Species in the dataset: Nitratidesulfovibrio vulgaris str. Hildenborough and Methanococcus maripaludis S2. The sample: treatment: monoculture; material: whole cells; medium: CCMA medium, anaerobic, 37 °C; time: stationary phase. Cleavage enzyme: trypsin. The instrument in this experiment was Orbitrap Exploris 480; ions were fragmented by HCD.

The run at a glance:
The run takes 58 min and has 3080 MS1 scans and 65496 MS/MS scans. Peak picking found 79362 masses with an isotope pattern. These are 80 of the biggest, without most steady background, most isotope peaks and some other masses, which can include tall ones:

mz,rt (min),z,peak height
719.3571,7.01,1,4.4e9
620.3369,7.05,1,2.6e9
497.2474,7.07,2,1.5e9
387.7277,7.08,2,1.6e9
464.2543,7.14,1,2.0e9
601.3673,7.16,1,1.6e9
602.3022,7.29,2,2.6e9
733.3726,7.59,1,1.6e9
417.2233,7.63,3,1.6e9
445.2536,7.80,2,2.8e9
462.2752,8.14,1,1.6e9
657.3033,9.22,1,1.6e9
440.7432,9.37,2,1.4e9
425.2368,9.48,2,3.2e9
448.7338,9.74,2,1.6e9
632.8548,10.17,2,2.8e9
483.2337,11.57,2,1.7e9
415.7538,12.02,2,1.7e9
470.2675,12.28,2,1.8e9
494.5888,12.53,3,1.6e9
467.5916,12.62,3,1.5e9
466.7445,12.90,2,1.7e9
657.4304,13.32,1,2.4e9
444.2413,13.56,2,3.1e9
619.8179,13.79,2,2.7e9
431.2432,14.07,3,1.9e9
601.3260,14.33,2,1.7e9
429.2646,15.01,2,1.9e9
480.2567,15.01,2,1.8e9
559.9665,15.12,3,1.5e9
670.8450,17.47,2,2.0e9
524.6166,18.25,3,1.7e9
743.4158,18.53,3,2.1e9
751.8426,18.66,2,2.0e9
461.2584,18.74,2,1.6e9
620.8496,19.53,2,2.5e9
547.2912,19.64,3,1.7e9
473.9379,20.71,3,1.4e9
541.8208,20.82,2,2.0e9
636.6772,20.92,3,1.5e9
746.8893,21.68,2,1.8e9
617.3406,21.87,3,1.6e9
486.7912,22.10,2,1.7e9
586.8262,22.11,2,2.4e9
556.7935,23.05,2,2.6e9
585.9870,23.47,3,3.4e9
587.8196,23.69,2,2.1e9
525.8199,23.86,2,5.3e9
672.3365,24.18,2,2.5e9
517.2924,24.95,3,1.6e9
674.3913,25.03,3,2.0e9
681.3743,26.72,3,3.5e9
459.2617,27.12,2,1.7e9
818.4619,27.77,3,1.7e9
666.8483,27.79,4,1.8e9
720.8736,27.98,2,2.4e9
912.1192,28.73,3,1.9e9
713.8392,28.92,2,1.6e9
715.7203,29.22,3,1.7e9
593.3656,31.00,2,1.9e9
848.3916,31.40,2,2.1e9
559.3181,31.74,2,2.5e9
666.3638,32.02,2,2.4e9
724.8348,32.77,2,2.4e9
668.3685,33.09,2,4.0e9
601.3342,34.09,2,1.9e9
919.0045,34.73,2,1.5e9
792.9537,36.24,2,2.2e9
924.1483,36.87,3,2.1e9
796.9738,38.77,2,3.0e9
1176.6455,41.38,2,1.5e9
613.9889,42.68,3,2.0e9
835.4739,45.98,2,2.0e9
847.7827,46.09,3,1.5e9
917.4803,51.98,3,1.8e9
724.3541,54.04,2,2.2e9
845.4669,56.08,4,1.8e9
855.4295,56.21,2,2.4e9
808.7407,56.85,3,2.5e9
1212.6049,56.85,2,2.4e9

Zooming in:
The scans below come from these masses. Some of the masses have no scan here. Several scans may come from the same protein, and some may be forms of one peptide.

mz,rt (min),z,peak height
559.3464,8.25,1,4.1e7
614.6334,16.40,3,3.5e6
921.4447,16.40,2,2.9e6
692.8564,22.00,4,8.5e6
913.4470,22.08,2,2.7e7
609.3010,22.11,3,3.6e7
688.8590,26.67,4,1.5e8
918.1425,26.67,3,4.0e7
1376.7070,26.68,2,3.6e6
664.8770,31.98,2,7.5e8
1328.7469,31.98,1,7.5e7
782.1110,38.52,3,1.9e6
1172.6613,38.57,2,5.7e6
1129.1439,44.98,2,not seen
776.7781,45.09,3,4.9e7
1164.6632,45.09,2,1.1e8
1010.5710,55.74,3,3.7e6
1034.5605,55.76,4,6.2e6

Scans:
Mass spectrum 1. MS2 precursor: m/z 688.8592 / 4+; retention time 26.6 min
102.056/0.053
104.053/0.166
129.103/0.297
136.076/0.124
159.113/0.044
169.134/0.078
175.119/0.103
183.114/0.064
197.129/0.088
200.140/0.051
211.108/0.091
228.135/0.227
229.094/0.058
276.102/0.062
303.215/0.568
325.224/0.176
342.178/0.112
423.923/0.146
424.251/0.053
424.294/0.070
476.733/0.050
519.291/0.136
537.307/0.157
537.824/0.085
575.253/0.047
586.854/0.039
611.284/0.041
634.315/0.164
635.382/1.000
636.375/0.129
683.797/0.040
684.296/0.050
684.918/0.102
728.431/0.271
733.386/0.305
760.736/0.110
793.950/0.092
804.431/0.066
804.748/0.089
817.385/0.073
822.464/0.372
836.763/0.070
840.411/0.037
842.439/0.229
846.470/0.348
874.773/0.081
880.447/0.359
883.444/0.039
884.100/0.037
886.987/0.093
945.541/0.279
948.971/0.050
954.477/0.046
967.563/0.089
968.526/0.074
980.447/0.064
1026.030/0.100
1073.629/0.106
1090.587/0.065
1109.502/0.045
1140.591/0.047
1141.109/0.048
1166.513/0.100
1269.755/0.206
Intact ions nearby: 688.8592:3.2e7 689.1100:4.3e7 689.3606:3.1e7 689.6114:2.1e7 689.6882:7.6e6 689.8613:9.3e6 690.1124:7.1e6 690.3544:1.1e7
Proposed sequence: INNMTKDYEGMSVPVKVIVDTDKR
Posterior probability: 99%
Peak identities:
| m/z | ion |
|---|---|
| 102.056 | immonium E |
| 104.053 | immonium M |
| 136.076 | immonium Y |
| 169.134 | internal VP-CO |
| 175.119 | y1+ |
| 197.129 | internal VP |
| 200.140 | a2+ |
| 211.108 | b2-NH3+ |
| 228.135 | b2+ |
| 229.094 | internal NN |
| 276.102 | internal GMS |
| 303.215 | y2+ |
| 325.224 | internal PVK |
| 342.178 | b3+ |
| 423.923 | y11+++ |
| 424.294 | internal VPVK |
| 519.291 | y4+ |
| 575.253 | b10-NH3++ |
| 586.854 | y10++ |
| 634.315 | y5+ |
| 635.382 | y11++ |
| 683.797 | b12-H2O++ |
| 684.296 | b12-H2O++ iso1 |
| 684.918 | y12++ |
| 728.431 | y13++ |
| 733.386 | y6+ |
| 760.736 | y20+++ |
| 793.950 | y14++ |
| 817.385 | b7+ |
| 822.464 | y15++ |
| 842.439 | y22+++ |
| 846.470 | y7+ |
| 880.447 | y23+++ |
| 886.987 | y16++ |
| 945.541 | y8+ |
| 968.526 | y17++ |
| 980.447 | b8+ |
| 1026.030 | y18++ |
| 1073.629 | y9+ |
| 1109.502 | b9+ |
| 1140.591 | y20++ |
| 1166.513 | b10+ |
| 1269.755 | y11+ |

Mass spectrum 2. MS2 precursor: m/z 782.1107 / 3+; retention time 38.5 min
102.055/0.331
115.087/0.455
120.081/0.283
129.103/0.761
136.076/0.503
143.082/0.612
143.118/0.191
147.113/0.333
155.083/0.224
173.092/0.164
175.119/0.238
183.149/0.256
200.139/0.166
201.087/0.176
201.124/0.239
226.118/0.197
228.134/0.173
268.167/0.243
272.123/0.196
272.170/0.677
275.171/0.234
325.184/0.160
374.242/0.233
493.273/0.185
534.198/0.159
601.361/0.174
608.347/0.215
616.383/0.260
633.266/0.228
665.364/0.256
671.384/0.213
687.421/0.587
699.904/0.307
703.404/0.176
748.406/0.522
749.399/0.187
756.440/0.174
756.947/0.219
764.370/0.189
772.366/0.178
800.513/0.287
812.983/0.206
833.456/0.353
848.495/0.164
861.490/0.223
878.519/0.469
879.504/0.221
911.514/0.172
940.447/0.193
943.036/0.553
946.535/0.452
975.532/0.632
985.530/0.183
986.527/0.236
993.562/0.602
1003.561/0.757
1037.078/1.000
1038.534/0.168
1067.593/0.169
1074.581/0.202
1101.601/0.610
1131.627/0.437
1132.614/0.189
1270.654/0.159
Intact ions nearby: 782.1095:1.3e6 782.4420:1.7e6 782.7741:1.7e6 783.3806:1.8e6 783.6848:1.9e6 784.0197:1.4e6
Proposed sequence: ATAGPPLGPAIGPLGVNIM[Oxidation]QVVQK
Posterior probability: 99%
Peak identities:
| m/z | ion |
|---|---|
| 129.103 | y1-H2O+ |
| 147.113 | y1+ |
| 155.083 | b2-H2O+ |
| 173.092 | b2+ |
| 226.118 | b3-H2O+ |
| 268.167 | internal PLG |
| 275.171 | y2+ |
| 374.242 | y3+ |
| 601.361 | y5+ |
| 608.347 | b7+ |
| 665.364 | b8+ |
| 671.384 | y12++ |
| 699.904 | y13++ |
| 748.406 | y6+ |
| 756.440 | y14++ |
| 756.947 | y14++ iso1 |
| 833.456 | b10+ |
| 861.490 | y7+ |
| 946.535 | b11+ |
| 975.532 | y8+ |
| 985.530 | b12-H2O+ |
| 1003.561 | b12+ |
| 1074.581 | y9+ |
| 1131.627 | y10+ |

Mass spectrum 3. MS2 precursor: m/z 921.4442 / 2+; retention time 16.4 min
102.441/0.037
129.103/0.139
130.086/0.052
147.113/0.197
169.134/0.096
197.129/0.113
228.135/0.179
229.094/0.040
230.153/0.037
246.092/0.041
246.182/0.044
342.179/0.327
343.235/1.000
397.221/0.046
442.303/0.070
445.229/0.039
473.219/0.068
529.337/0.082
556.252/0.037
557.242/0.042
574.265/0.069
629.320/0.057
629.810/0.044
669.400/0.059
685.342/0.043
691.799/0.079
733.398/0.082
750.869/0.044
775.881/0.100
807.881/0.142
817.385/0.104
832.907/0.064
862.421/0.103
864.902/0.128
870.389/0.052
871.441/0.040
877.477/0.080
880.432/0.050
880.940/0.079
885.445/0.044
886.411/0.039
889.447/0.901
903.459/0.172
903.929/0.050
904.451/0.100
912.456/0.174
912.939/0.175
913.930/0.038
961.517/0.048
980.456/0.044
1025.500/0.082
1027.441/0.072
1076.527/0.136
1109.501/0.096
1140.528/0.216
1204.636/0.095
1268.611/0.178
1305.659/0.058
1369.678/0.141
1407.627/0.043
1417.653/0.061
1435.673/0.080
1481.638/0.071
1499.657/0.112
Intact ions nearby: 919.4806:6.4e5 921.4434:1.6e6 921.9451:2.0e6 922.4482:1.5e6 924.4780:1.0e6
Against scan 1, the neutral mass is about 910.53 Da lighter. The peaks in common include that scan's b2+, b3+, b7+, b8+ and b9+.
Proposed sequence: INNMTKDYEGM[Oxidation]SVPVK
Posterior probability: 99%
Peak identities:
| m/z | ion |
|---|---|
| 129.103 | y1-H2O+ |
| 130.086 | y1-NH3+ |
| 147.113 | y1+ |
| 169.134 | internal VP-CO |
| 197.129 | internal VP |
| 228.135 | b2+ |
| 229.094 | internal NN |
| 230.153 | internal TK |
| 246.092 | internal NM |
| 246.182 | y2+ |
| 342.179 | b3+ |
| 343.235 | y3+ |
| 442.303 | y4+ |
| 473.219 | b4+ |
| 529.337 | y5+ |
| 556.252 | b5-H2O+ |
| 557.242 | b5-NH3+ |
| 574.265 | b5+ |
| 669.400 | y7-CH4SO+ |
| 685.342 | y12++ |
| 691.799 | b12-H2O++ |
| 733.398 | y7+ |
| 750.869 | y13++ |
| 775.881 | y14-CH4SO++ |
| 807.881 | y14++ |
| 817.385 | b7+ |
| 832.907 | y15-CH4SO++ |
| 864.902 | y15++ |
| 889.447 | parent-CH4SO++ |
| 912.939 | parent-NH3++ |
| 980.456 | b8+ |
| 1025.500 | y9+ |
| 1076.527 | y10-CH4SO+ |
| 1109.501 | b9+ |
| 1140.528 | y10+ |
| 1268.611 | y11+ |
| 1369.678 | y12+ |
| 1481.638 | b13-H2O+ |
| 1499.657 | b13+ |

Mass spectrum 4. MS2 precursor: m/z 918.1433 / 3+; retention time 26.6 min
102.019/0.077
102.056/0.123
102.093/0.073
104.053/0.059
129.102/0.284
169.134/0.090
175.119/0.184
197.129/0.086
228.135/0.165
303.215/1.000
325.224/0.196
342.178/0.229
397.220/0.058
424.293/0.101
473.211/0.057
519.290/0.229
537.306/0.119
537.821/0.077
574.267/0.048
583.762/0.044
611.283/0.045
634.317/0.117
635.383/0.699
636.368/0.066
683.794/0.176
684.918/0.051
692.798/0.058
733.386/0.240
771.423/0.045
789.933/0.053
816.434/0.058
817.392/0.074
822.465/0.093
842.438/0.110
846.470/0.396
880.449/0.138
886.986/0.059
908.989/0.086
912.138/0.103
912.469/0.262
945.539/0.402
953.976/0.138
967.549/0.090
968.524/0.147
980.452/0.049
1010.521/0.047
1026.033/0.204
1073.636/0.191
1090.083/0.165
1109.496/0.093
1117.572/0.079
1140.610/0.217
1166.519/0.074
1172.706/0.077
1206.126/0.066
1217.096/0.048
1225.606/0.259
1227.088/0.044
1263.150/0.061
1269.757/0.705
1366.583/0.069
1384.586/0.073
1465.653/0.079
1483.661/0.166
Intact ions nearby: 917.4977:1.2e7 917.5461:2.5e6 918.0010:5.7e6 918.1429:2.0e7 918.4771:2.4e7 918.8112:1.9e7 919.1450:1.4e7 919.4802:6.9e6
Same neutral mass as scan 1, in a different charge state and at about the same time. Shared peaks include that scan's y12++, y15++, y16++, y17++, y18++, y20++, y22+++ and y23+++.
Proposed sequence: INNMTKDYEGMSVPVKVIVDTDKR
Posterior probability: 99%
Peak identities:
| m/z | ion |
|---|---|
| 102.056 | immonium E |
| 104.053 | immonium M |
| 169.134 | internal VP-CO |
| 175.119 | y1+ |
| 197.129 | internal VP |
| 228.135 | b2+ |
| 303.215 | y2+ |
| 325.224 | internal PVK |
| 342.178 | b3+ |
| 424.293 | internal VPVK |
| 519.290 | y4+ |
| 574.267 | b5+ |
| 583.762 | b10++ |
| 634.317 | y5+ |
| 635.383 | y11++ |
| 683.794 | b12-H2O++ |
| 684.918 | y12++ |
| 692.798 | b12++ |
| 733.386 | y6+ |
| 817.392 | b7+ |
| 822.465 | y15++ |
| 842.438 | y22+++ |
| 846.470 | y7+ |
| 880.449 | y23+++ |
| 886.986 | y16++ |
| 912.138 | parent-H2O+++ |
| 912.469 | parent-NH3+++ |
| 945.539 | y8+ |
| 953.976 | b17++ |
| 968.524 | y17++ |
| 980.452 | b8+ |
| 1010.521 | b18++ |
| 1026.033 | y18++ |
| 1073.636 | y9+ |
| 1090.083 | y19++ |
| 1109.496 | b9+ |
| 1117.572 | b20++ |
| 1140.610 | y20++ |
| 1166.519 | b10+ |
| 1172.706 | y10+ |
| 1206.126 | y21++ |
| 1217.096 | b22-NH3++ |
| 1225.606 | b22++ |
| 1263.150 | y22++ |
| 1269.757 | y11+ |
| 1366.583 | b12-H2O+ |
| 1384.586 | b12+ |
| 1465.653 | b13-H2O+ |
| 1483.661 | b13+ |

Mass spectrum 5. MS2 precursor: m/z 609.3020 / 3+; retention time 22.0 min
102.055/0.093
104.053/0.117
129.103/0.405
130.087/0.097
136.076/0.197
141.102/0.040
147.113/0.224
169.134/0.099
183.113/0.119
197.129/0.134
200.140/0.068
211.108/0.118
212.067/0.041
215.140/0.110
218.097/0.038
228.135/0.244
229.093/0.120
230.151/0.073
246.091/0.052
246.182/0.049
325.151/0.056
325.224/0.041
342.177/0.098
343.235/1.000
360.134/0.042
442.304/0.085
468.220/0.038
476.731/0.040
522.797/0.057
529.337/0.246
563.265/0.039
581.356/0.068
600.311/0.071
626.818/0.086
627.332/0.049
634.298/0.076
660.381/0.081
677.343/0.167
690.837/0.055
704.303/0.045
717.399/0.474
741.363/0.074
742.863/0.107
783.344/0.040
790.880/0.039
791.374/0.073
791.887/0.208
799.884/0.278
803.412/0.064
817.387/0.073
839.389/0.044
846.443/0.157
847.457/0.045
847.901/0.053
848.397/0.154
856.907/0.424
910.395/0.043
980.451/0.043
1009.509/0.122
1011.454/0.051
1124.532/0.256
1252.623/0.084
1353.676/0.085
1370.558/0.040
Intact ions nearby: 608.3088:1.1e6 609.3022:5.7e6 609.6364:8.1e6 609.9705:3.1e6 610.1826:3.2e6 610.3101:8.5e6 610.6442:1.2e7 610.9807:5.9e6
Relative to scan 3, the neutral mass is about 15.99 Da lighter. The peaks in common include that scan's b3+, b7+, b8+, y1+, y2+, y3+, y4+ and y5+. Shifted by that mass: scan 3's y7+ to 717.399, y9+ to 1009.509, y10+ to 1124.532, y11+ to 1252.623, y12+ to 1353.676.
Proposed sequence: INNMTKDYEGMSVPVK
Posterior probability: 99%
Peak identities:
| m/z | ion |
|---|---|
| 102.055 | immonium E |
| 104.053 | immonium M |
| 129.103 | y1-H2O+ |
| 130.087 | y1-NH3+ |
| 136.076 | immonium Y |
| 147.113 | y1+ |
| 169.134 | internal VP-CO |
| 197.129 | internal VP |
| 200.140 | a2+ |
| 211.108 | b2-NH3+ |
| 218.097 | internal NM-CO |
| 228.135 | b2+ |
| 229.093 | internal NN |
| 230.151 | internal TK |
| 246.091 | internal NM |
| 246.182 | y2+ |
| 325.151 | b3-NH3+ |
| 325.224 | y3-H2O+ |
| 342.177 | b3+ |
| 343.235 | y3+ |
| 360.134 | internal NNM |
| 442.304 | y4+ |
| 529.337 | y5+ |
| 626.818 | y11++ |
| 660.381 | y6+ |
| 677.343 | y12++ |
| 717.399 | y7+ |
| 742.863 | y13++ |
| 790.880 | y14-H2O++ |
| 791.374 | y14-NH3++ |
| 799.884 | y14++ |
| 817.387 | b7+ |
| 846.443 | y8+ |
| 847.901 | y15-H2O++ |
| 848.397 | y15-NH3++ |
| 856.907 | y15++ |
| 980.451 | b8+ |
| 1009.509 | y9+ |
| 1124.532 | y10+ |
| 1252.623 | y11+ |
| 1353.676 | y12+ |

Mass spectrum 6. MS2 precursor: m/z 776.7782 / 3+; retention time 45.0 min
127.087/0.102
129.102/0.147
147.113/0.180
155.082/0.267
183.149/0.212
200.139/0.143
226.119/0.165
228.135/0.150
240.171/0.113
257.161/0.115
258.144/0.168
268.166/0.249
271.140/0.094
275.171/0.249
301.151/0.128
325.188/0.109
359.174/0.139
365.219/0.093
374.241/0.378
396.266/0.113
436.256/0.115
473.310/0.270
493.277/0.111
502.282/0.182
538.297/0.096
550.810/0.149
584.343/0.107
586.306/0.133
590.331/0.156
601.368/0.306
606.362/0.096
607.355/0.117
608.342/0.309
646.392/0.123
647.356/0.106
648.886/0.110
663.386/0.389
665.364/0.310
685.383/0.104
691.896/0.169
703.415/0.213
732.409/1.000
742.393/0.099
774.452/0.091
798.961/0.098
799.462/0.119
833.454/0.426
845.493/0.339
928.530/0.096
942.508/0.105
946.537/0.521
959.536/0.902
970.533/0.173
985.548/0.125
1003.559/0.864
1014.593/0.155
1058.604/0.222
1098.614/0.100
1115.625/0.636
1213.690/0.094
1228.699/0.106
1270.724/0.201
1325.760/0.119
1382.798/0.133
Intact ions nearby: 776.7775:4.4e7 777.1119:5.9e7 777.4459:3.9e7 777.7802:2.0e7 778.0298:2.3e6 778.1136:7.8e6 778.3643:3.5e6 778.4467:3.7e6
Relative to scan 2, the neutral mass is about 16.00 Da lighter. Recurring here: scan 2's b8+, b10+, b11+, b12+, y1+, y2+, y3+ and y5+. Moved by the same mass: that scan's y6+ to 732.409, y7+ to 845.493, y8+ to 959.536, y9+ to 1058.604, y10+ to 1115.625.
Proposed sequence: ATAGPPLGPAIGPLGVNIMQVVQK
Posterior probability: 99%
Peak identities:
| m/z | ion |
|---|---|
| 129.102 | y1-H2O+ |
| 147.113 | y1+ |
| 155.082 | b2-H2O+ |
| 200.139 | internal NI-CO |
| 226.119 | b3-H2O+ |
| 228.135 | internal NI |
| 257.161 | y2-H2O+ |
| 258.144 | y2-NH3+ |
| 268.166 | internal PLG |
| 271.140 | internal GVN |
| 275.171 | y2+ |
| 301.151 | b4+ |
| 325.188 | internal GPLG |
| 359.174 | internal NIM |
| 365.219 | internal GPPL |
| 374.241 | y3+ |
| 436.256 | internal PLGPA |
| 473.310 | y4+ |
| 584.343 | y5-NH3+ |
| 590.331 | b7-H2O+ |
| 601.368 | y5+ |
| 608.342 | b7+ |
| 647.356 | b8-H2O+ |
| 663.386 | y12++ |
| 665.364 | b8+ |
| 691.896 | y13++ |
| 732.409 | y6+ |
| 833.454 | b10+ |
| 845.493 | y7+ |
| 928.530 | b11-H2O+ |
| 942.508 | y8-NH3+ |
| 946.537 | b11+ |
| 959.536 | y8+ |
| 985.548 | b12-H2O+ |
| 1003.559 | b12+ |
| 1014.593 | y20++ |
| 1058.604 | y9+ |
| 1115.625 | y10+ |
| 1213.690 | b14+ |
| 1228.699 | y11+ |
| 1270.724 | b15+ |
| 1325.760 | y12+ |

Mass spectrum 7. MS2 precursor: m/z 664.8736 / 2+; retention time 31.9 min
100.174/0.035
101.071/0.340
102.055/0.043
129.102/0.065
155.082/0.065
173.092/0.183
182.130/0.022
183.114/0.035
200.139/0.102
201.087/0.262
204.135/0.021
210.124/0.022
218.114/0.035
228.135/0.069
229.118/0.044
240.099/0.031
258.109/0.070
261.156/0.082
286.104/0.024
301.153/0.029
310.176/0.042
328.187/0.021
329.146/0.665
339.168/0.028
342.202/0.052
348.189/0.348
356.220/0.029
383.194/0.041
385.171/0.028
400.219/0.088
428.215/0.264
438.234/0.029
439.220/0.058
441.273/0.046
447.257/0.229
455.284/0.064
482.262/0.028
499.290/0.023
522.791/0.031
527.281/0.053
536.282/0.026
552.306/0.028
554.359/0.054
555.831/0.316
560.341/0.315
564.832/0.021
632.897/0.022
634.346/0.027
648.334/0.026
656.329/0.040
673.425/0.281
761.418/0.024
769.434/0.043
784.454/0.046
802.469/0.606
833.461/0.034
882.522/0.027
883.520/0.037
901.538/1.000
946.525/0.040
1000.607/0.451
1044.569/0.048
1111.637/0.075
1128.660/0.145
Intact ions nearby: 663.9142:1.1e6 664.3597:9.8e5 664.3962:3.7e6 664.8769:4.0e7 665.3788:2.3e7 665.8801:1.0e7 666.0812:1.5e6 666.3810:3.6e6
Proposed sequence: AEQVVEILVSGGK
Posterior probability: 99%
Peak identities:
| m/z | ion |
|---|---|
| 101.071 | immonium Q |
| 102.055 | immonium E |
| 129.102 | y1-H2O+ |
| 173.092 | a2+ |
| 200.139 | internal QV-CO |
| 201.087 | b2+ |
| 204.135 | y2+ |
| 228.135 | internal QV |
| 229.118 | internal VE |
| 240.099 | internal EQ-H2O |
| 258.109 | internal EQ |
| 261.156 | y3+ |
| 301.153 | a3+ |
| 310.176 | internal VVE-H2O |
| 328.187 | internal VVE |
| 329.146 | b3+ |
| 342.202 | internal VEI |
| 348.189 | y4+ |
| 356.220 | internal EIL |
| 400.219 | a4+ |
| 428.215 | b4+ |
| 441.273 | internal VVEI |
| 447.257 | y5+ |
| 455.284 | internal VEIL |
| 499.290 | a5+ |
| 527.281 | b5+ |
| 555.831 | y11-H2O++ |
| 560.341 | y6+ |
| 564.832 | y11++ |
| 656.329 | b6+ |
| 673.425 | y7+ |
| 784.454 | y8-H2O+ |
| 802.469 | y8+ |
| 883.520 | y9-H2O+ |
| 901.538 | y9+ |
| 1000.607 | y10+ |
| 1111.637 | y11-NH3+ |
| 1128.660 | y11+ |

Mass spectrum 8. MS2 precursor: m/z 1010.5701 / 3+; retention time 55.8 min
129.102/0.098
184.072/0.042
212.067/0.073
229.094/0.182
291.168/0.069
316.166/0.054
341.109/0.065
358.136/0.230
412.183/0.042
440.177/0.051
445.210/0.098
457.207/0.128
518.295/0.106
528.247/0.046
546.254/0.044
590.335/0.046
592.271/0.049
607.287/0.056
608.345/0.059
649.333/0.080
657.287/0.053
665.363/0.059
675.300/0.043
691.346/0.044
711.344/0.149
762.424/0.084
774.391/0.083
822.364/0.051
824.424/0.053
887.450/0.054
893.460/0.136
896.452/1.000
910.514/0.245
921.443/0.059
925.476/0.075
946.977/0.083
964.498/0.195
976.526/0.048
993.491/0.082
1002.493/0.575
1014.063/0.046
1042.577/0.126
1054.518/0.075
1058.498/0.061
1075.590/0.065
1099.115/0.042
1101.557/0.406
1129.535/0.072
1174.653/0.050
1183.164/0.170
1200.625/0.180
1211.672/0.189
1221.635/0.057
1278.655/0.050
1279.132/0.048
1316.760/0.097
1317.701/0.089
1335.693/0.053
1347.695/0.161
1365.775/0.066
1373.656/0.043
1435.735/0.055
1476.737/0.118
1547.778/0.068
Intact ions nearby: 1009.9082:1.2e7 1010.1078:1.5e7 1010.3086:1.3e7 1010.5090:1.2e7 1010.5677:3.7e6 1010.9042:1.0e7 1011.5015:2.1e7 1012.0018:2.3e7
Against scan 6, the neutral mass is about 701.38 Da heavier. Shared peaks include scan 6's b7+ and b8+. Shifted by that mass, divided by the ion's charge: scan 6's y2+ to 976.526 (y8+ here), y12++ to 1014.063 (y18++ here), y13++ to 1042.577 (y19++ here).
Proposed sequence: ATAGPPLGPAIGPLGVNIMQVVQKINNMTK
Posterior probability: 90%
Peak identities:
| m/z | ion |
|---|---|
| 129.102 | y1-H2O+ |
| 590.335 | b7-H2O+ |
| 607.287 | y5+ |
| 608.345 | b7+ |
| 665.363 | b8+ |
| 762.424 | b9+ |
| 976.526 | y8+ |
| 1014.063 | y18++ |
| 1042.577 | y19++ |
| 1075.590 | y9+ |
| 1099.115 | y20++ |
| 1174.653 | y10+ |
| 1183.164 | y22++ |
| 1211.672 | y23++ |
| 1316.760 | y25++ |
Probably mixed in: ETPFAEFVHAMLMGGLGSK [z=2] - y3+ 291.168, y6+ 518.295, b5+ 546.254, y7+ 649.333, b6+ 675.300, b7+ 822.364, y9+ 893.460, b8+ 921.443, y10+ 964.498, b9+ 1058.498, y11+ 1101.557, b10+ 1129.535, y12+ 1200.625, y13+ 1347.695, b12+ 1373.656, y14+ 1476.737, y15+ 1547.778

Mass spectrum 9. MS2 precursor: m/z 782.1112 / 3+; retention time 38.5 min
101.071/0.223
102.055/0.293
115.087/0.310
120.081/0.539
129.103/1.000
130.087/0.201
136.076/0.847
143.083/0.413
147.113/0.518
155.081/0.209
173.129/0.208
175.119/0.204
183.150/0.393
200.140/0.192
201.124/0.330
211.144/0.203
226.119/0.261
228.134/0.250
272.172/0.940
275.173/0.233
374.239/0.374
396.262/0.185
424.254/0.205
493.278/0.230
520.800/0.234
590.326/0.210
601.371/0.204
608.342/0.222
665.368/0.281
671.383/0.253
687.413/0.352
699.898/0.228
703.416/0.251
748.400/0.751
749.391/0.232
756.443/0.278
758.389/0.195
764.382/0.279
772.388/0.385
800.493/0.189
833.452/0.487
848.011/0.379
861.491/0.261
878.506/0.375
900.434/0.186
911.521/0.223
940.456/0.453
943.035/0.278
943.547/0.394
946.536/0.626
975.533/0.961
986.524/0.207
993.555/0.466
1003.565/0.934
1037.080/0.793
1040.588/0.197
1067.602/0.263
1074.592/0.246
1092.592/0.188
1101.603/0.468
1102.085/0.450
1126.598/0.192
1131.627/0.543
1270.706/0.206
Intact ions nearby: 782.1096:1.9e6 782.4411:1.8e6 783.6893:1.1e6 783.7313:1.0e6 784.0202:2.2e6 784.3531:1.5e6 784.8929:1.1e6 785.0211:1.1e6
Same precursor as scan 2 and at about the same time. Shared peaks include scan 2's y6+, y7+, y8+, y9+, y10+, y12++, y13++ and y14++.
Proposed sequence: ATAGPPLGPAIGPLGVNIM[Oxidation]QVVQK
Posterior probability: 99%
Peak identities:
| m/z | ion |
|---|---|
| 101.071 | immonium Q |
| 129.103 | y1-H2O+ |
| 130.087 | y1-NH3+ |
| 147.113 | y1+ |
| 155.081 | b2-H2O+ |
| 226.119 | b3-H2O+ |
| 275.173 | y2+ |
| 374.239 | y3+ |
| 590.326 | b7-H2O+ |
| 601.371 | y5+ |
| 608.342 | b7+ |
| 665.368 | b8+ |
| 671.383 | y12++ |
| 699.898 | y13++ |
| 748.400 | y6+ |
| 756.443 | y14++ |
| 833.452 | b10+ |
| 861.491 | y7+ |
| 946.536 | b11+ |
| 975.533 | y8+ |
| 1003.565 | b12+ |
| 1074.592 | y9+ |
| 1131.627 | y10+ |
| 1270.706 | b15+ |

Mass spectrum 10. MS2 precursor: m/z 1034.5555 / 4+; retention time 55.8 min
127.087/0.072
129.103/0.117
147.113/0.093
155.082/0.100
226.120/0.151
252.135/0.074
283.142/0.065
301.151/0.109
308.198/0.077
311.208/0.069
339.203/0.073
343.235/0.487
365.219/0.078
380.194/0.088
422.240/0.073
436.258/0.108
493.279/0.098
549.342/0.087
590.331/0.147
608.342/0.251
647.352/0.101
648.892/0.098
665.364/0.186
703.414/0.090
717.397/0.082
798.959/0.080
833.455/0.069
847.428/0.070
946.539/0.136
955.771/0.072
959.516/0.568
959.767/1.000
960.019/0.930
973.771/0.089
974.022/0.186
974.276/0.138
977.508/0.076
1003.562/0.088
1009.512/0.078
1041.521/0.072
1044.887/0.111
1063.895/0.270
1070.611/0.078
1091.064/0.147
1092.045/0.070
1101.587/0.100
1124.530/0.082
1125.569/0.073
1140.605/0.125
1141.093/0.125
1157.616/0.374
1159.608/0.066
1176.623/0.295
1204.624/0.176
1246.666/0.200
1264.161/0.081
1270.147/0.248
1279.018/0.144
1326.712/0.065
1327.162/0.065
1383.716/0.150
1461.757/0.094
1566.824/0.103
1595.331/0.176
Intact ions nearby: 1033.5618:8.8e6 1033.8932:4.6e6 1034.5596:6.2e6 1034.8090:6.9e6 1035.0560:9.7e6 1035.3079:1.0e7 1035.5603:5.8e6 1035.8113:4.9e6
Against scan 8, this peptide measures about 1105.50 Da heavier. Recurring here: scan 8's b7+ and b8+. Shifted by that mass, divided by the ion's charge: scan 8's y18++ to 1566.824 (y28++ here), y19++ to 1595.331 (y29++ here).
Proposed sequence: ATAGPPLGPAIGPLGVNIMQVVQKINNMTKDYEGMSVPVK
Posterior probability: 99%
Peak identities:
| m/z | ion |
|---|---|
| 129.103 | y1-H2O+ |
| 147.113 | y1+ |
| 155.082 | b2-H2O+ |
| 226.120 | b3-H2O+ |
| 252.135 | internal GPP |
| 283.142 | b4-H2O+ |
| 301.151 | b4+ |
| 308.198 | internal PPL |
| 339.203 | internal LGPA |
| 343.235 | y3+ |
| 365.219 | internal GPPL |
| 380.194 | b5-H2O+ |
| 436.258 | internal PLGPA |
| 549.342 | internal PLGPAI |
| 590.331 | b7-H2O+ |
| 608.342 | b7+ |
| 647.352 | b8-H2O+ |
| 665.364 | b8+ |
| 717.397 | y7+ |
| 833.455 | b10+ |
| 946.539 | b11+ |
| 973.771 | y37++++ |
| 974.022 | y37++++ iso1 |
| 974.276 | y37++++ iso2 |
| 977.508 | y17++ |
| 1003.562 | b12+ |
| 1009.512 | y9+ |
| 1041.521 | y18++ |
| 1044.887 | y28+++ |
| 1063.895 | y29+++ |
| 1091.064 | y19++ |
| 1101.587 | y30+++ |
| 1124.530 | y10+ |
| 1140.605 | y20++ |
| 1157.616 | y32+++ |
| 1176.623 | y33+++ |
| 1204.624 | y21++ |
| 1246.666 | y35+++ |
| 1270.147 | y22++ |
| 1279.018 | y36+++ |
| 1383.716 | y24++ |
| 1461.757 | y26++ |
| 1566.824 | y28++ |
| 1595.331 | y29++ |

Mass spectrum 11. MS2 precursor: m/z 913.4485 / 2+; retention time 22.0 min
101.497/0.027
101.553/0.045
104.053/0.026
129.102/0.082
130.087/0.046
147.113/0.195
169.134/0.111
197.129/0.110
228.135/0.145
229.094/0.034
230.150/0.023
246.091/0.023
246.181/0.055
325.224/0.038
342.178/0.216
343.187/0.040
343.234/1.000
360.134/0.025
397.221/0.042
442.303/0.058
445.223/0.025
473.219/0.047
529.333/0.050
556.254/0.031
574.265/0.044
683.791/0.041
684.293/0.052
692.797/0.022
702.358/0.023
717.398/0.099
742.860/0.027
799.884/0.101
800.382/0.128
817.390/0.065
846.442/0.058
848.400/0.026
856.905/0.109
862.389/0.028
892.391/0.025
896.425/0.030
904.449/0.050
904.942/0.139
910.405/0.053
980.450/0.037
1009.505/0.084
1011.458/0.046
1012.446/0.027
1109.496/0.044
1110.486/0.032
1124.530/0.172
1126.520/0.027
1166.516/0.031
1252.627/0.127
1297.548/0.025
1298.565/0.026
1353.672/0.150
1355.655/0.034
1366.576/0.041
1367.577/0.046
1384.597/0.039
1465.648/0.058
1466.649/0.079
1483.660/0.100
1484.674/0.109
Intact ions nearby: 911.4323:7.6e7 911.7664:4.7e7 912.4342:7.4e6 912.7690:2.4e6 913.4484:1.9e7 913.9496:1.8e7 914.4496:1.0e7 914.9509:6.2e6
The same neutral mass as scan 5, in a different charge state and at about the same time. The peaks in common include scan 5's y8+, y9+, y10+, y11+, y12+, y13++, y14++ and y15++.
Proposed sequence: INNMTKDYEGMSVPVK
Posterior probability: 99%
Peak identities:
| m/z | ion |
|---|---|
| 104.053 | immonium M |
| 129.102 | y1-H2O+ |
| 130.087 | y1-NH3+ |
| 147.113 | y1+ |
| 169.134 | internal VP-CO |
| 197.129 | internal VP |
| 228.135 | b2+ |
| 229.094 | internal NN |
| 230.150 | internal TK |
| 246.091 | internal NM |
| 246.181 | y2+ |
| 325.224 | y3-H2O+ |
| 342.178 | b3+ |
| 343.234 | y3+ |
| 360.134 | internal NNM |
| 442.303 | y4+ |
| 445.223 | a4+ |
| 473.219 | b4+ |
| 529.333 | y5+ |
| 556.254 | b5-H2O+ |
| 574.265 | b5+ |
| 683.791 | b12-H2O++ |
| 684.293 | b12-H2O++ iso1 |
| 692.797 | b12++ |
| 702.358 | b6+ |
| 717.398 | y7+ |
| 742.860 | y13++ |
| 799.884 | y14++ |
| 800.382 | y14++ iso1 |
| 817.390 | b7+ |
| 846.442 | y8+ |
| 856.905 | y15++ |
| 904.449 | parent-H2O++ |
| 980.450 | b8+ |
| 1009.505 | y9+ |
| 1109.496 | b9+ |
| 1124.530 | y10+ |
| 1166.516 | b10+ |
| 1252.627 | y11+ |
| 1297.548 | b11+ |
| 1353.672 | y12+ |
| 1366.576 | b12-H2O+ |
| 1367.577 | b12-H2O+ iso1 |
| 1384.597 | b12+ |
| 1465.648 | b13-H2O+ |
| 1466.649 | b13-H2O+ iso1 |
| 1483.660 | b13+ |
| 1484.674 | b13+ iso1 |

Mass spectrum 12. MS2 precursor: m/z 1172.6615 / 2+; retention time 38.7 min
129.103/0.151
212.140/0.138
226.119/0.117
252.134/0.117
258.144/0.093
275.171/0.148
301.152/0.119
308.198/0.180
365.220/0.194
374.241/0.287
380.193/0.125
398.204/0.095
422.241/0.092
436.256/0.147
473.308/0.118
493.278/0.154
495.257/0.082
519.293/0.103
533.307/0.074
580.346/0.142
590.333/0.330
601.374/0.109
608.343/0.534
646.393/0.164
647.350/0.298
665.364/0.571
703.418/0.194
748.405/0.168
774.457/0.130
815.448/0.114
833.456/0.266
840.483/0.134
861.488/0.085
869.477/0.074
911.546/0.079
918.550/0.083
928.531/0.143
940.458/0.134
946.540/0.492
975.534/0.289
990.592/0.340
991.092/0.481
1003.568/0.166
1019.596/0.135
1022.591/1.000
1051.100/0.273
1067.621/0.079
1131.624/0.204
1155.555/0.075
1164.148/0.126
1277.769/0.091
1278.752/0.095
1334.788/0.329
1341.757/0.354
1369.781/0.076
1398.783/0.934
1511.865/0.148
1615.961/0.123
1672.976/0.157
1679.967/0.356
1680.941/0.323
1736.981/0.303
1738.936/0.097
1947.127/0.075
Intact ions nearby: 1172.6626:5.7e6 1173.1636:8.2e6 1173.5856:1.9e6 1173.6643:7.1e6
Same neutral mass as scan 2, in a different charge state and at about the same time. Recurring here: scan 2's b12+, y2+, y3+, y5+, y6+, y7+, y8+ and y10+.
Proposed sequence: ATAGPPLGPAIGPLGVNIM[Oxidation]QVVQK
Posterior probability: 99%
Peak identities:
| m/z | ion |
|---|---|
| 129.103 | y1-H2O+ |
| 226.119 | b3-H2O+ |
| 252.134 | internal GPP |
| 258.144 | y2-NH3+ |
| 275.171 | y2+ |
| 301.152 | b4+ |
| 308.198 | internal PPL |
| 365.220 | internal GPPL |
| 374.241 | y3+ |
| 380.193 | b5-H2O+ |
| 398.204 | b5+ |
| 436.256 | internal PLGPA |
| 473.308 | y4+ |
| 495.257 | b6+ |
| 533.307 | internal PPLGPA |
| 580.346 | a7+ |
| 590.333 | b7-H2O+ |
| 601.374 | y5+ |
| 608.343 | b7+ |
| 647.350 | b8-H2O+ |
| 665.364 | b8+ |
| 748.405 | y6+ |
| 815.448 | b10-H2O+ |
| 833.456 | b10+ |
| 840.483 | y16++ |
| 861.488 | y7+ |
| 918.550 | a11+ |
| 928.531 | b11-H2O+ |
| 946.540 | b11+ |
| 975.534 | y8+ |
| 990.592 | y20-CH4SO++ |
| 991.092 | y20-CH4SO++ iso1 |
| 1003.568 | b12+ |
| 1022.591 | y20++ |
| 1051.100 | y21++ |
| 1067.621 | y10-CH4SO+ |
| 1131.624 | y10+ |
| 1164.148 | parent-NH3++ |
| 1277.769 | y12-CH4SO+ |
| 1334.788 | y13-CH4SO+ |
| 1341.757 | y12+ |
| 1369.781 | b16+ |
| 1398.783 | y13+ |
| 1511.865 | y14+ |
| 1615.961 | y16-CH4SO+ |
| 1672.976 | y17-CH4SO+ |
| 1679.967 | y16+ |
| 1736.981 | y17+ |
| 1947.127 | y19+ |

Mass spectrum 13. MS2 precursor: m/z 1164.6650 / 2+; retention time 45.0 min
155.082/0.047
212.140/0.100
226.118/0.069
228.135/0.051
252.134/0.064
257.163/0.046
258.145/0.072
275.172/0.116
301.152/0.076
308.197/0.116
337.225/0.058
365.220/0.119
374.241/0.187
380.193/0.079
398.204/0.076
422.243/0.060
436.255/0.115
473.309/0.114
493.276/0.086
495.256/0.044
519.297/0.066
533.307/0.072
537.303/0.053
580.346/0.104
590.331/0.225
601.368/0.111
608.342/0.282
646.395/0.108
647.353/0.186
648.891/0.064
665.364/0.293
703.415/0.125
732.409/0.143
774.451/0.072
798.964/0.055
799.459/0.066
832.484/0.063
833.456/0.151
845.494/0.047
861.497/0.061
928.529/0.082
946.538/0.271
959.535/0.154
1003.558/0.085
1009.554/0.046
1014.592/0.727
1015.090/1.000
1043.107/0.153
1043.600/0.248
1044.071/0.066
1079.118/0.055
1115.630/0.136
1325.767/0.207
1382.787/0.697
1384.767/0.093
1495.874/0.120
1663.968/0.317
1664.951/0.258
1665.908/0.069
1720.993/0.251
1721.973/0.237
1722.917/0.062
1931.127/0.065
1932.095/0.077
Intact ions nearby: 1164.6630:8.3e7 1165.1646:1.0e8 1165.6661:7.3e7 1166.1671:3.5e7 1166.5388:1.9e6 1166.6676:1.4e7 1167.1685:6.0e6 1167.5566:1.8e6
The same neutral mass as scan 6, in a different charge state and at about the same time. The peaks in common include that scan's y4+, y5+, y6+, y7+, y8+, y10+, y12+ and y20++.
Proposed sequence: ATAGPPLGPAIGPLGVNIMQVVQK
Posterior probability: 99%
Peak identities:
| m/z | ion |
|---|---|
| 155.082 | b2-H2O+ |
| 226.118 | b3-H2O+ |
| 228.135 | internal NI |
| 252.134 | internal GPP |
| 257.163 | y2-H2O+ |
| 258.145 | y2-NH3+ |
| 275.172 | y2+ |
| 301.152 | b4+ |
| 308.197 | internal PPL |
| 365.220 | internal GPPL |
| 374.241 | y3+ |
| 380.193 | b5-H2O+ |
| 398.204 | b5+ |
| 436.255 | internal PLGPA |
| 473.309 | y4+ |
| 495.256 | b6+ |
| 533.307 | internal PPLGPA |
| 580.346 | a7+ |
| 590.331 | b7-H2O+ |
| 601.368 | y5+ |
| 608.342 | b7+ |
| 647.353 | b8-H2O+ |
| 665.364 | b8+ |
| 732.409 | y6+ |
| 832.484 | y16++ |
| 833.456 | b10+ |
| 845.494 | y7+ |
| 928.529 | b11-H2O+ |
| 946.538 | b11+ |
| 959.535 | y8+ |
| 1003.558 | b12+ |
| 1014.592 | y20++ |
| 1015.090 | y20++ iso1 |
| 1043.107 | y21++ |
| 1043.600 | y21++ iso1 |
| 1115.630 | y10+ |
| 1325.767 | y12+ |
| 1382.787 | y13+ |
| 1495.874 | y14+ |
| 1663.968 | y16+ |
| 1720.993 | y17+ |
| 1931.127 | y19+ |

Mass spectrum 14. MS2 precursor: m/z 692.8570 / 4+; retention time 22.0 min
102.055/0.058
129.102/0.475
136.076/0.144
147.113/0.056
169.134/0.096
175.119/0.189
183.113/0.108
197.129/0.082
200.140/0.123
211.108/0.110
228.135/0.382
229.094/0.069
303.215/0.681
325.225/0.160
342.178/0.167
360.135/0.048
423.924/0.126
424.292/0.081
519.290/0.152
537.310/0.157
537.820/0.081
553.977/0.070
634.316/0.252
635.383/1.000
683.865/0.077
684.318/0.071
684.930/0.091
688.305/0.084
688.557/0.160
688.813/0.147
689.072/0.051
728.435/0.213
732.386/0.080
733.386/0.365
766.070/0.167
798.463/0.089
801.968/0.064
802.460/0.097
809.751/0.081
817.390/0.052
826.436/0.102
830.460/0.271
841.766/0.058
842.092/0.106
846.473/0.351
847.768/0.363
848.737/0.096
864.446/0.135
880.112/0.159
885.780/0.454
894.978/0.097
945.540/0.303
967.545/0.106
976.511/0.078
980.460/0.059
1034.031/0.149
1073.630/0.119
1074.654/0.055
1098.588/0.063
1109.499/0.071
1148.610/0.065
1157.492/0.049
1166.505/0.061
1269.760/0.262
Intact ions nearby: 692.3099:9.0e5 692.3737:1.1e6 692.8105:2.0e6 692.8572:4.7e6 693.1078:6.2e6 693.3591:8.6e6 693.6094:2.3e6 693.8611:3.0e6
Relative to scan 4, the neutral mass is about 15.99 Da heavier. The peaks in common include scan 4's y4+, y5+, y6+, y7+, y8+, y9+, y11+ and y11++. Moved by the same mass, divided by the ion's charge: scan 4's y15++ to 830.460, y16++ to 894.978, y17++ to 976.511, y18++ to 1034.031, y20++ to 1148.610.
Proposed sequence: INNMTKDYEGM[Oxidation]SVPVKVIVDTDKR
Posterior probability: 99%
Peak identities:
| m/z | ion |
|---|---|
| 102.055 | immonium E |
| 136.076 | immonium Y |
| 169.134 | internal VP-CO |
| 175.119 | y1+ |
| 197.129 | internal VP |
| 200.140 | a2+ |
| 211.108 | b2-NH3+ |
| 228.135 | b2+ |
| 229.094 | internal NN |
| 303.215 | y2+ |
| 325.225 | internal PVK |
| 342.178 | b3+ |
| 360.135 | internal NNM |
| 423.924 | y11+++ |
| 424.292 | internal VPVK |
| 519.290 | y4+ |
| 553.977 | y15+++ |
| 634.316 | y5+ |
| 635.383 | y11++ |
| 728.435 | y13++ |
| 732.386 | y19+++ |
| 733.386 | y6+ |
| 766.070 | y20+++ |
| 798.463 | y15-CH4SO++ |
| 809.751 | y21+++ |
| 817.390 | b7+ |
| 830.460 | y15++ |
| 846.473 | y7+ |
| 847.768 | y22+++ |
| 885.780 | y23+++ |
| 894.978 | y16++ |
| 945.540 | y8+ |
| 976.511 | y17++ |
| 980.460 | b8+ |
| 1034.031 | y18++ |
| 1073.630 | y9+ |
| 1109.499 | b9+ |
| 1148.610 | y20++ |
| 1269.760 | y11+ |

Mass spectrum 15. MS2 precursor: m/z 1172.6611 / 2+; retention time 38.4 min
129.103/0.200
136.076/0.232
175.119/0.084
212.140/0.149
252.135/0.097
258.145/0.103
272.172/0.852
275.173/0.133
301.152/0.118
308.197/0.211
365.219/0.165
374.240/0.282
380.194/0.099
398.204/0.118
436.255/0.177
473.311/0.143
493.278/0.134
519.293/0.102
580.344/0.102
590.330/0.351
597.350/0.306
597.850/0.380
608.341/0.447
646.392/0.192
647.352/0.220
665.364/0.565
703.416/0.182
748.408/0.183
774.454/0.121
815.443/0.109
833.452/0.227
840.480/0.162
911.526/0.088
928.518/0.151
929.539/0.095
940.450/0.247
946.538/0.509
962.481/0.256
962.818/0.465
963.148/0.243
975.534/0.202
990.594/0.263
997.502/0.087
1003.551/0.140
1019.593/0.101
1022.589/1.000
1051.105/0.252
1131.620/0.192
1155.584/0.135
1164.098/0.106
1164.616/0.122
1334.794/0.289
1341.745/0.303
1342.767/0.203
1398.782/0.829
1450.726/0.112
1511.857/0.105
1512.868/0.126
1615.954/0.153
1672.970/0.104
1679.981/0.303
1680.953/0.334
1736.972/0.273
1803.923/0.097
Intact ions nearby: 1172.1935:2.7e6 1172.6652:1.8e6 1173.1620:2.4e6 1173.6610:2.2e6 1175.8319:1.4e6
The same precursor as scan 12 and at about the same time. Shared peaks include scan 12's y10+, y12+, y13+, y14+, y16++, y17+, y20++ and y21++.
Proposed sequence: ATAGPPLGPAIGPLGVNIM[Oxidation]QVVQK
Posterior probability: 99%
Peak identities:
| m/z | ion |
|---|---|
| 129.103 | y1-H2O+ |
| 252.135 | internal GPP |
| 258.145 | y2-NH3+ |
| 275.173 | y2+ |
| 301.152 | b4+ |
| 308.197 | internal PPL |
| 365.219 | internal GPPL |
| 374.240 | y3+ |
| 380.194 | b5-H2O+ |
| 398.204 | b5+ |
| 436.255 | internal PLGPA |
| 473.311 | y4+ |
| 580.344 | a7+ |
| 590.330 | b7-H2O+ |
| 608.341 | b7+ |
| 647.352 | b8-H2O+ |
| 665.364 | b8+ |
| 748.408 | y6+ |
| 815.443 | b10-H2O+ |
| 833.452 | b10+ |
| 840.480 | y16++ |
| 928.518 | b11-H2O+ |
| 946.538 | b11+ |
| 975.534 | y8+ |
| 990.594 | y20-CH4SO++ |
| 1003.551 | b12+ |
| 1022.589 | y20++ |
| 1051.105 | y21++ |
| 1131.620 | y10+ |
| 1341.745 | y12+ |
| 1398.782 | y13+ |
| 1511.857 | y14+ |
| 1512.868 | y14+ iso1 |
| 1615.954 | y16-CH4SO+ |
| 1672.970 | y17-CH4SO+ |
| 1736.972 | y17+ |

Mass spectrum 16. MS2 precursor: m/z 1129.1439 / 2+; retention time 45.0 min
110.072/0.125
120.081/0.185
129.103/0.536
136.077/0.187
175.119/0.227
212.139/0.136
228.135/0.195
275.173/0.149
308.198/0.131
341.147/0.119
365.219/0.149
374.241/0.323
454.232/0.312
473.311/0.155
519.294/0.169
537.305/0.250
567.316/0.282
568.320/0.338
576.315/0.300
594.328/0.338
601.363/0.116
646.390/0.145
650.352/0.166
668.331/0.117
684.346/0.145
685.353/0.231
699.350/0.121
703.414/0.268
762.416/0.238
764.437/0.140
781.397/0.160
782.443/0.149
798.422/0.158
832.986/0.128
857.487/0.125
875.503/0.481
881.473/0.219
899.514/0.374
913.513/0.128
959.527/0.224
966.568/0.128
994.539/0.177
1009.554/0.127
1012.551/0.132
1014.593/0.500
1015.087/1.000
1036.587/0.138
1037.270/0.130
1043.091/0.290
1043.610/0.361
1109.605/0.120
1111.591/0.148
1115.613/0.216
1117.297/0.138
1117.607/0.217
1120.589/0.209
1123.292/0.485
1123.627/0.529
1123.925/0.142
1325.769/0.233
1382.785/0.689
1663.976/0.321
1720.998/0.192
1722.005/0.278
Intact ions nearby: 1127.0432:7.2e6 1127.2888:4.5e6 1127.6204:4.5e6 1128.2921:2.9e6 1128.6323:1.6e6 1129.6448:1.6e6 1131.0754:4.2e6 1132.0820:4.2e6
Relative to scan 6, the neutral mass is about 71.04 Da lighter. Shared peaks include that scan's y2+, y3+, y4+, y5+, y8+, y12+ and y20++. Moved by the same mass: scan 6's b7+ to 537.305 (b6+ here), b8+ to 594.328 (b7+ here), b10+ to 762.416 (b9+ here), b11+ to 875.503 (b10+ here).
Proposed sequence: TAGPPLGPAIGPLGVNIMQVVQK
Posterior probability: 99%
Peak identities:
| m/z | ion |
|---|---|
| 129.103 | y1-H2O+ |
| 275.173 | y2+ |
| 308.198 | internal PPL |
| 365.219 | internal GPPL |
| 374.241 | y3+ |
| 473.311 | y4+ |
| 519.294 | b6-H2O+ |
| 537.305 | b6+ |
| 576.315 | b7-H2O+ |
| 594.328 | b7+ |
| 601.363 | y5+ |
| 762.416 | b9+ |
| 857.487 | b10-H2O+ |
| 875.503 | b10+ |
| 959.527 | y8+ |
| 1014.593 | y20++ |
| 1015.087 | y20++ iso1 |
| 1043.091 | y21++ |
| 1325.769 | y12+ |
| 1382.785 | y13+ |
| 1663.976 | y16+ |
| 1720.998 | y17+ |
| 1722.005 | y17+ iso1 |

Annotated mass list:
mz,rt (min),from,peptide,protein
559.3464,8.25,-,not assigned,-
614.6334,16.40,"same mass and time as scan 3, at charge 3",INNMTKDYEGM[Oxidation]SVPVK,rpl11
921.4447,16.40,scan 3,INNMTKDYEGM[Oxidation]SVPVK,rpl11
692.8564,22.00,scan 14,INNMTKDYEGM[Oxidation]SVPVKVIVDTDKR,rpl11
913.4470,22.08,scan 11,INNMTKDYEGMSVPVK,rpl11
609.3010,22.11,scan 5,INNMTKDYEGMSVPVK,rpl11
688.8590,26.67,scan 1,INNMTKDYEGMSVPVKVIVDTDKR,rpl11
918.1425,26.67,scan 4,INNMTKDYEGMSVPVKVIVDTDKR,rpl11
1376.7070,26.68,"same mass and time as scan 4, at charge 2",INNMTKDYEGMSVPVKVIVDTDKR,rpl11
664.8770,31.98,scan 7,AEQVVEILVSGGK,rpl11
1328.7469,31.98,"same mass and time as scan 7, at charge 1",AEQVVEILVSGGK,rpl11
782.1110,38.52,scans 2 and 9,ATAGPPLGPAIGPLGVNIM[Oxidation]QVVQK,rpl11
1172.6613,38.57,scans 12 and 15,ATAGPPLGPAIGPLGVNIM[Oxidation]QVVQK,rpl11
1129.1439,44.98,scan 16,TAGPPLGPAIGPLGVNIMQVVQK,rpl11
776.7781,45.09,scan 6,ATAGPPLGPAIGPLGVNIMQVVQK,rpl11
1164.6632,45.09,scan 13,ATAGPPLGPAIGPLGVNIMQVVQK,rpl11
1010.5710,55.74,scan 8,ATAGPPLGPAIGPLGVNIMQVVQKINNMTK,rpl11
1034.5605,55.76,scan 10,ATAGPPLGPAIGPLGVNIMQVVQKINNMTKDYEGMSVPVK,rpl11

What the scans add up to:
- Scans 1, 2, 3, 4, 5, 6, 7, 8, 9, 10, 11, 12, 13, 14, 15 and 16: 7 peptides of Large ribosomal subunit protein uL11 (rpl11, P62445). These scans cover residues 2-62 of its 159 residues.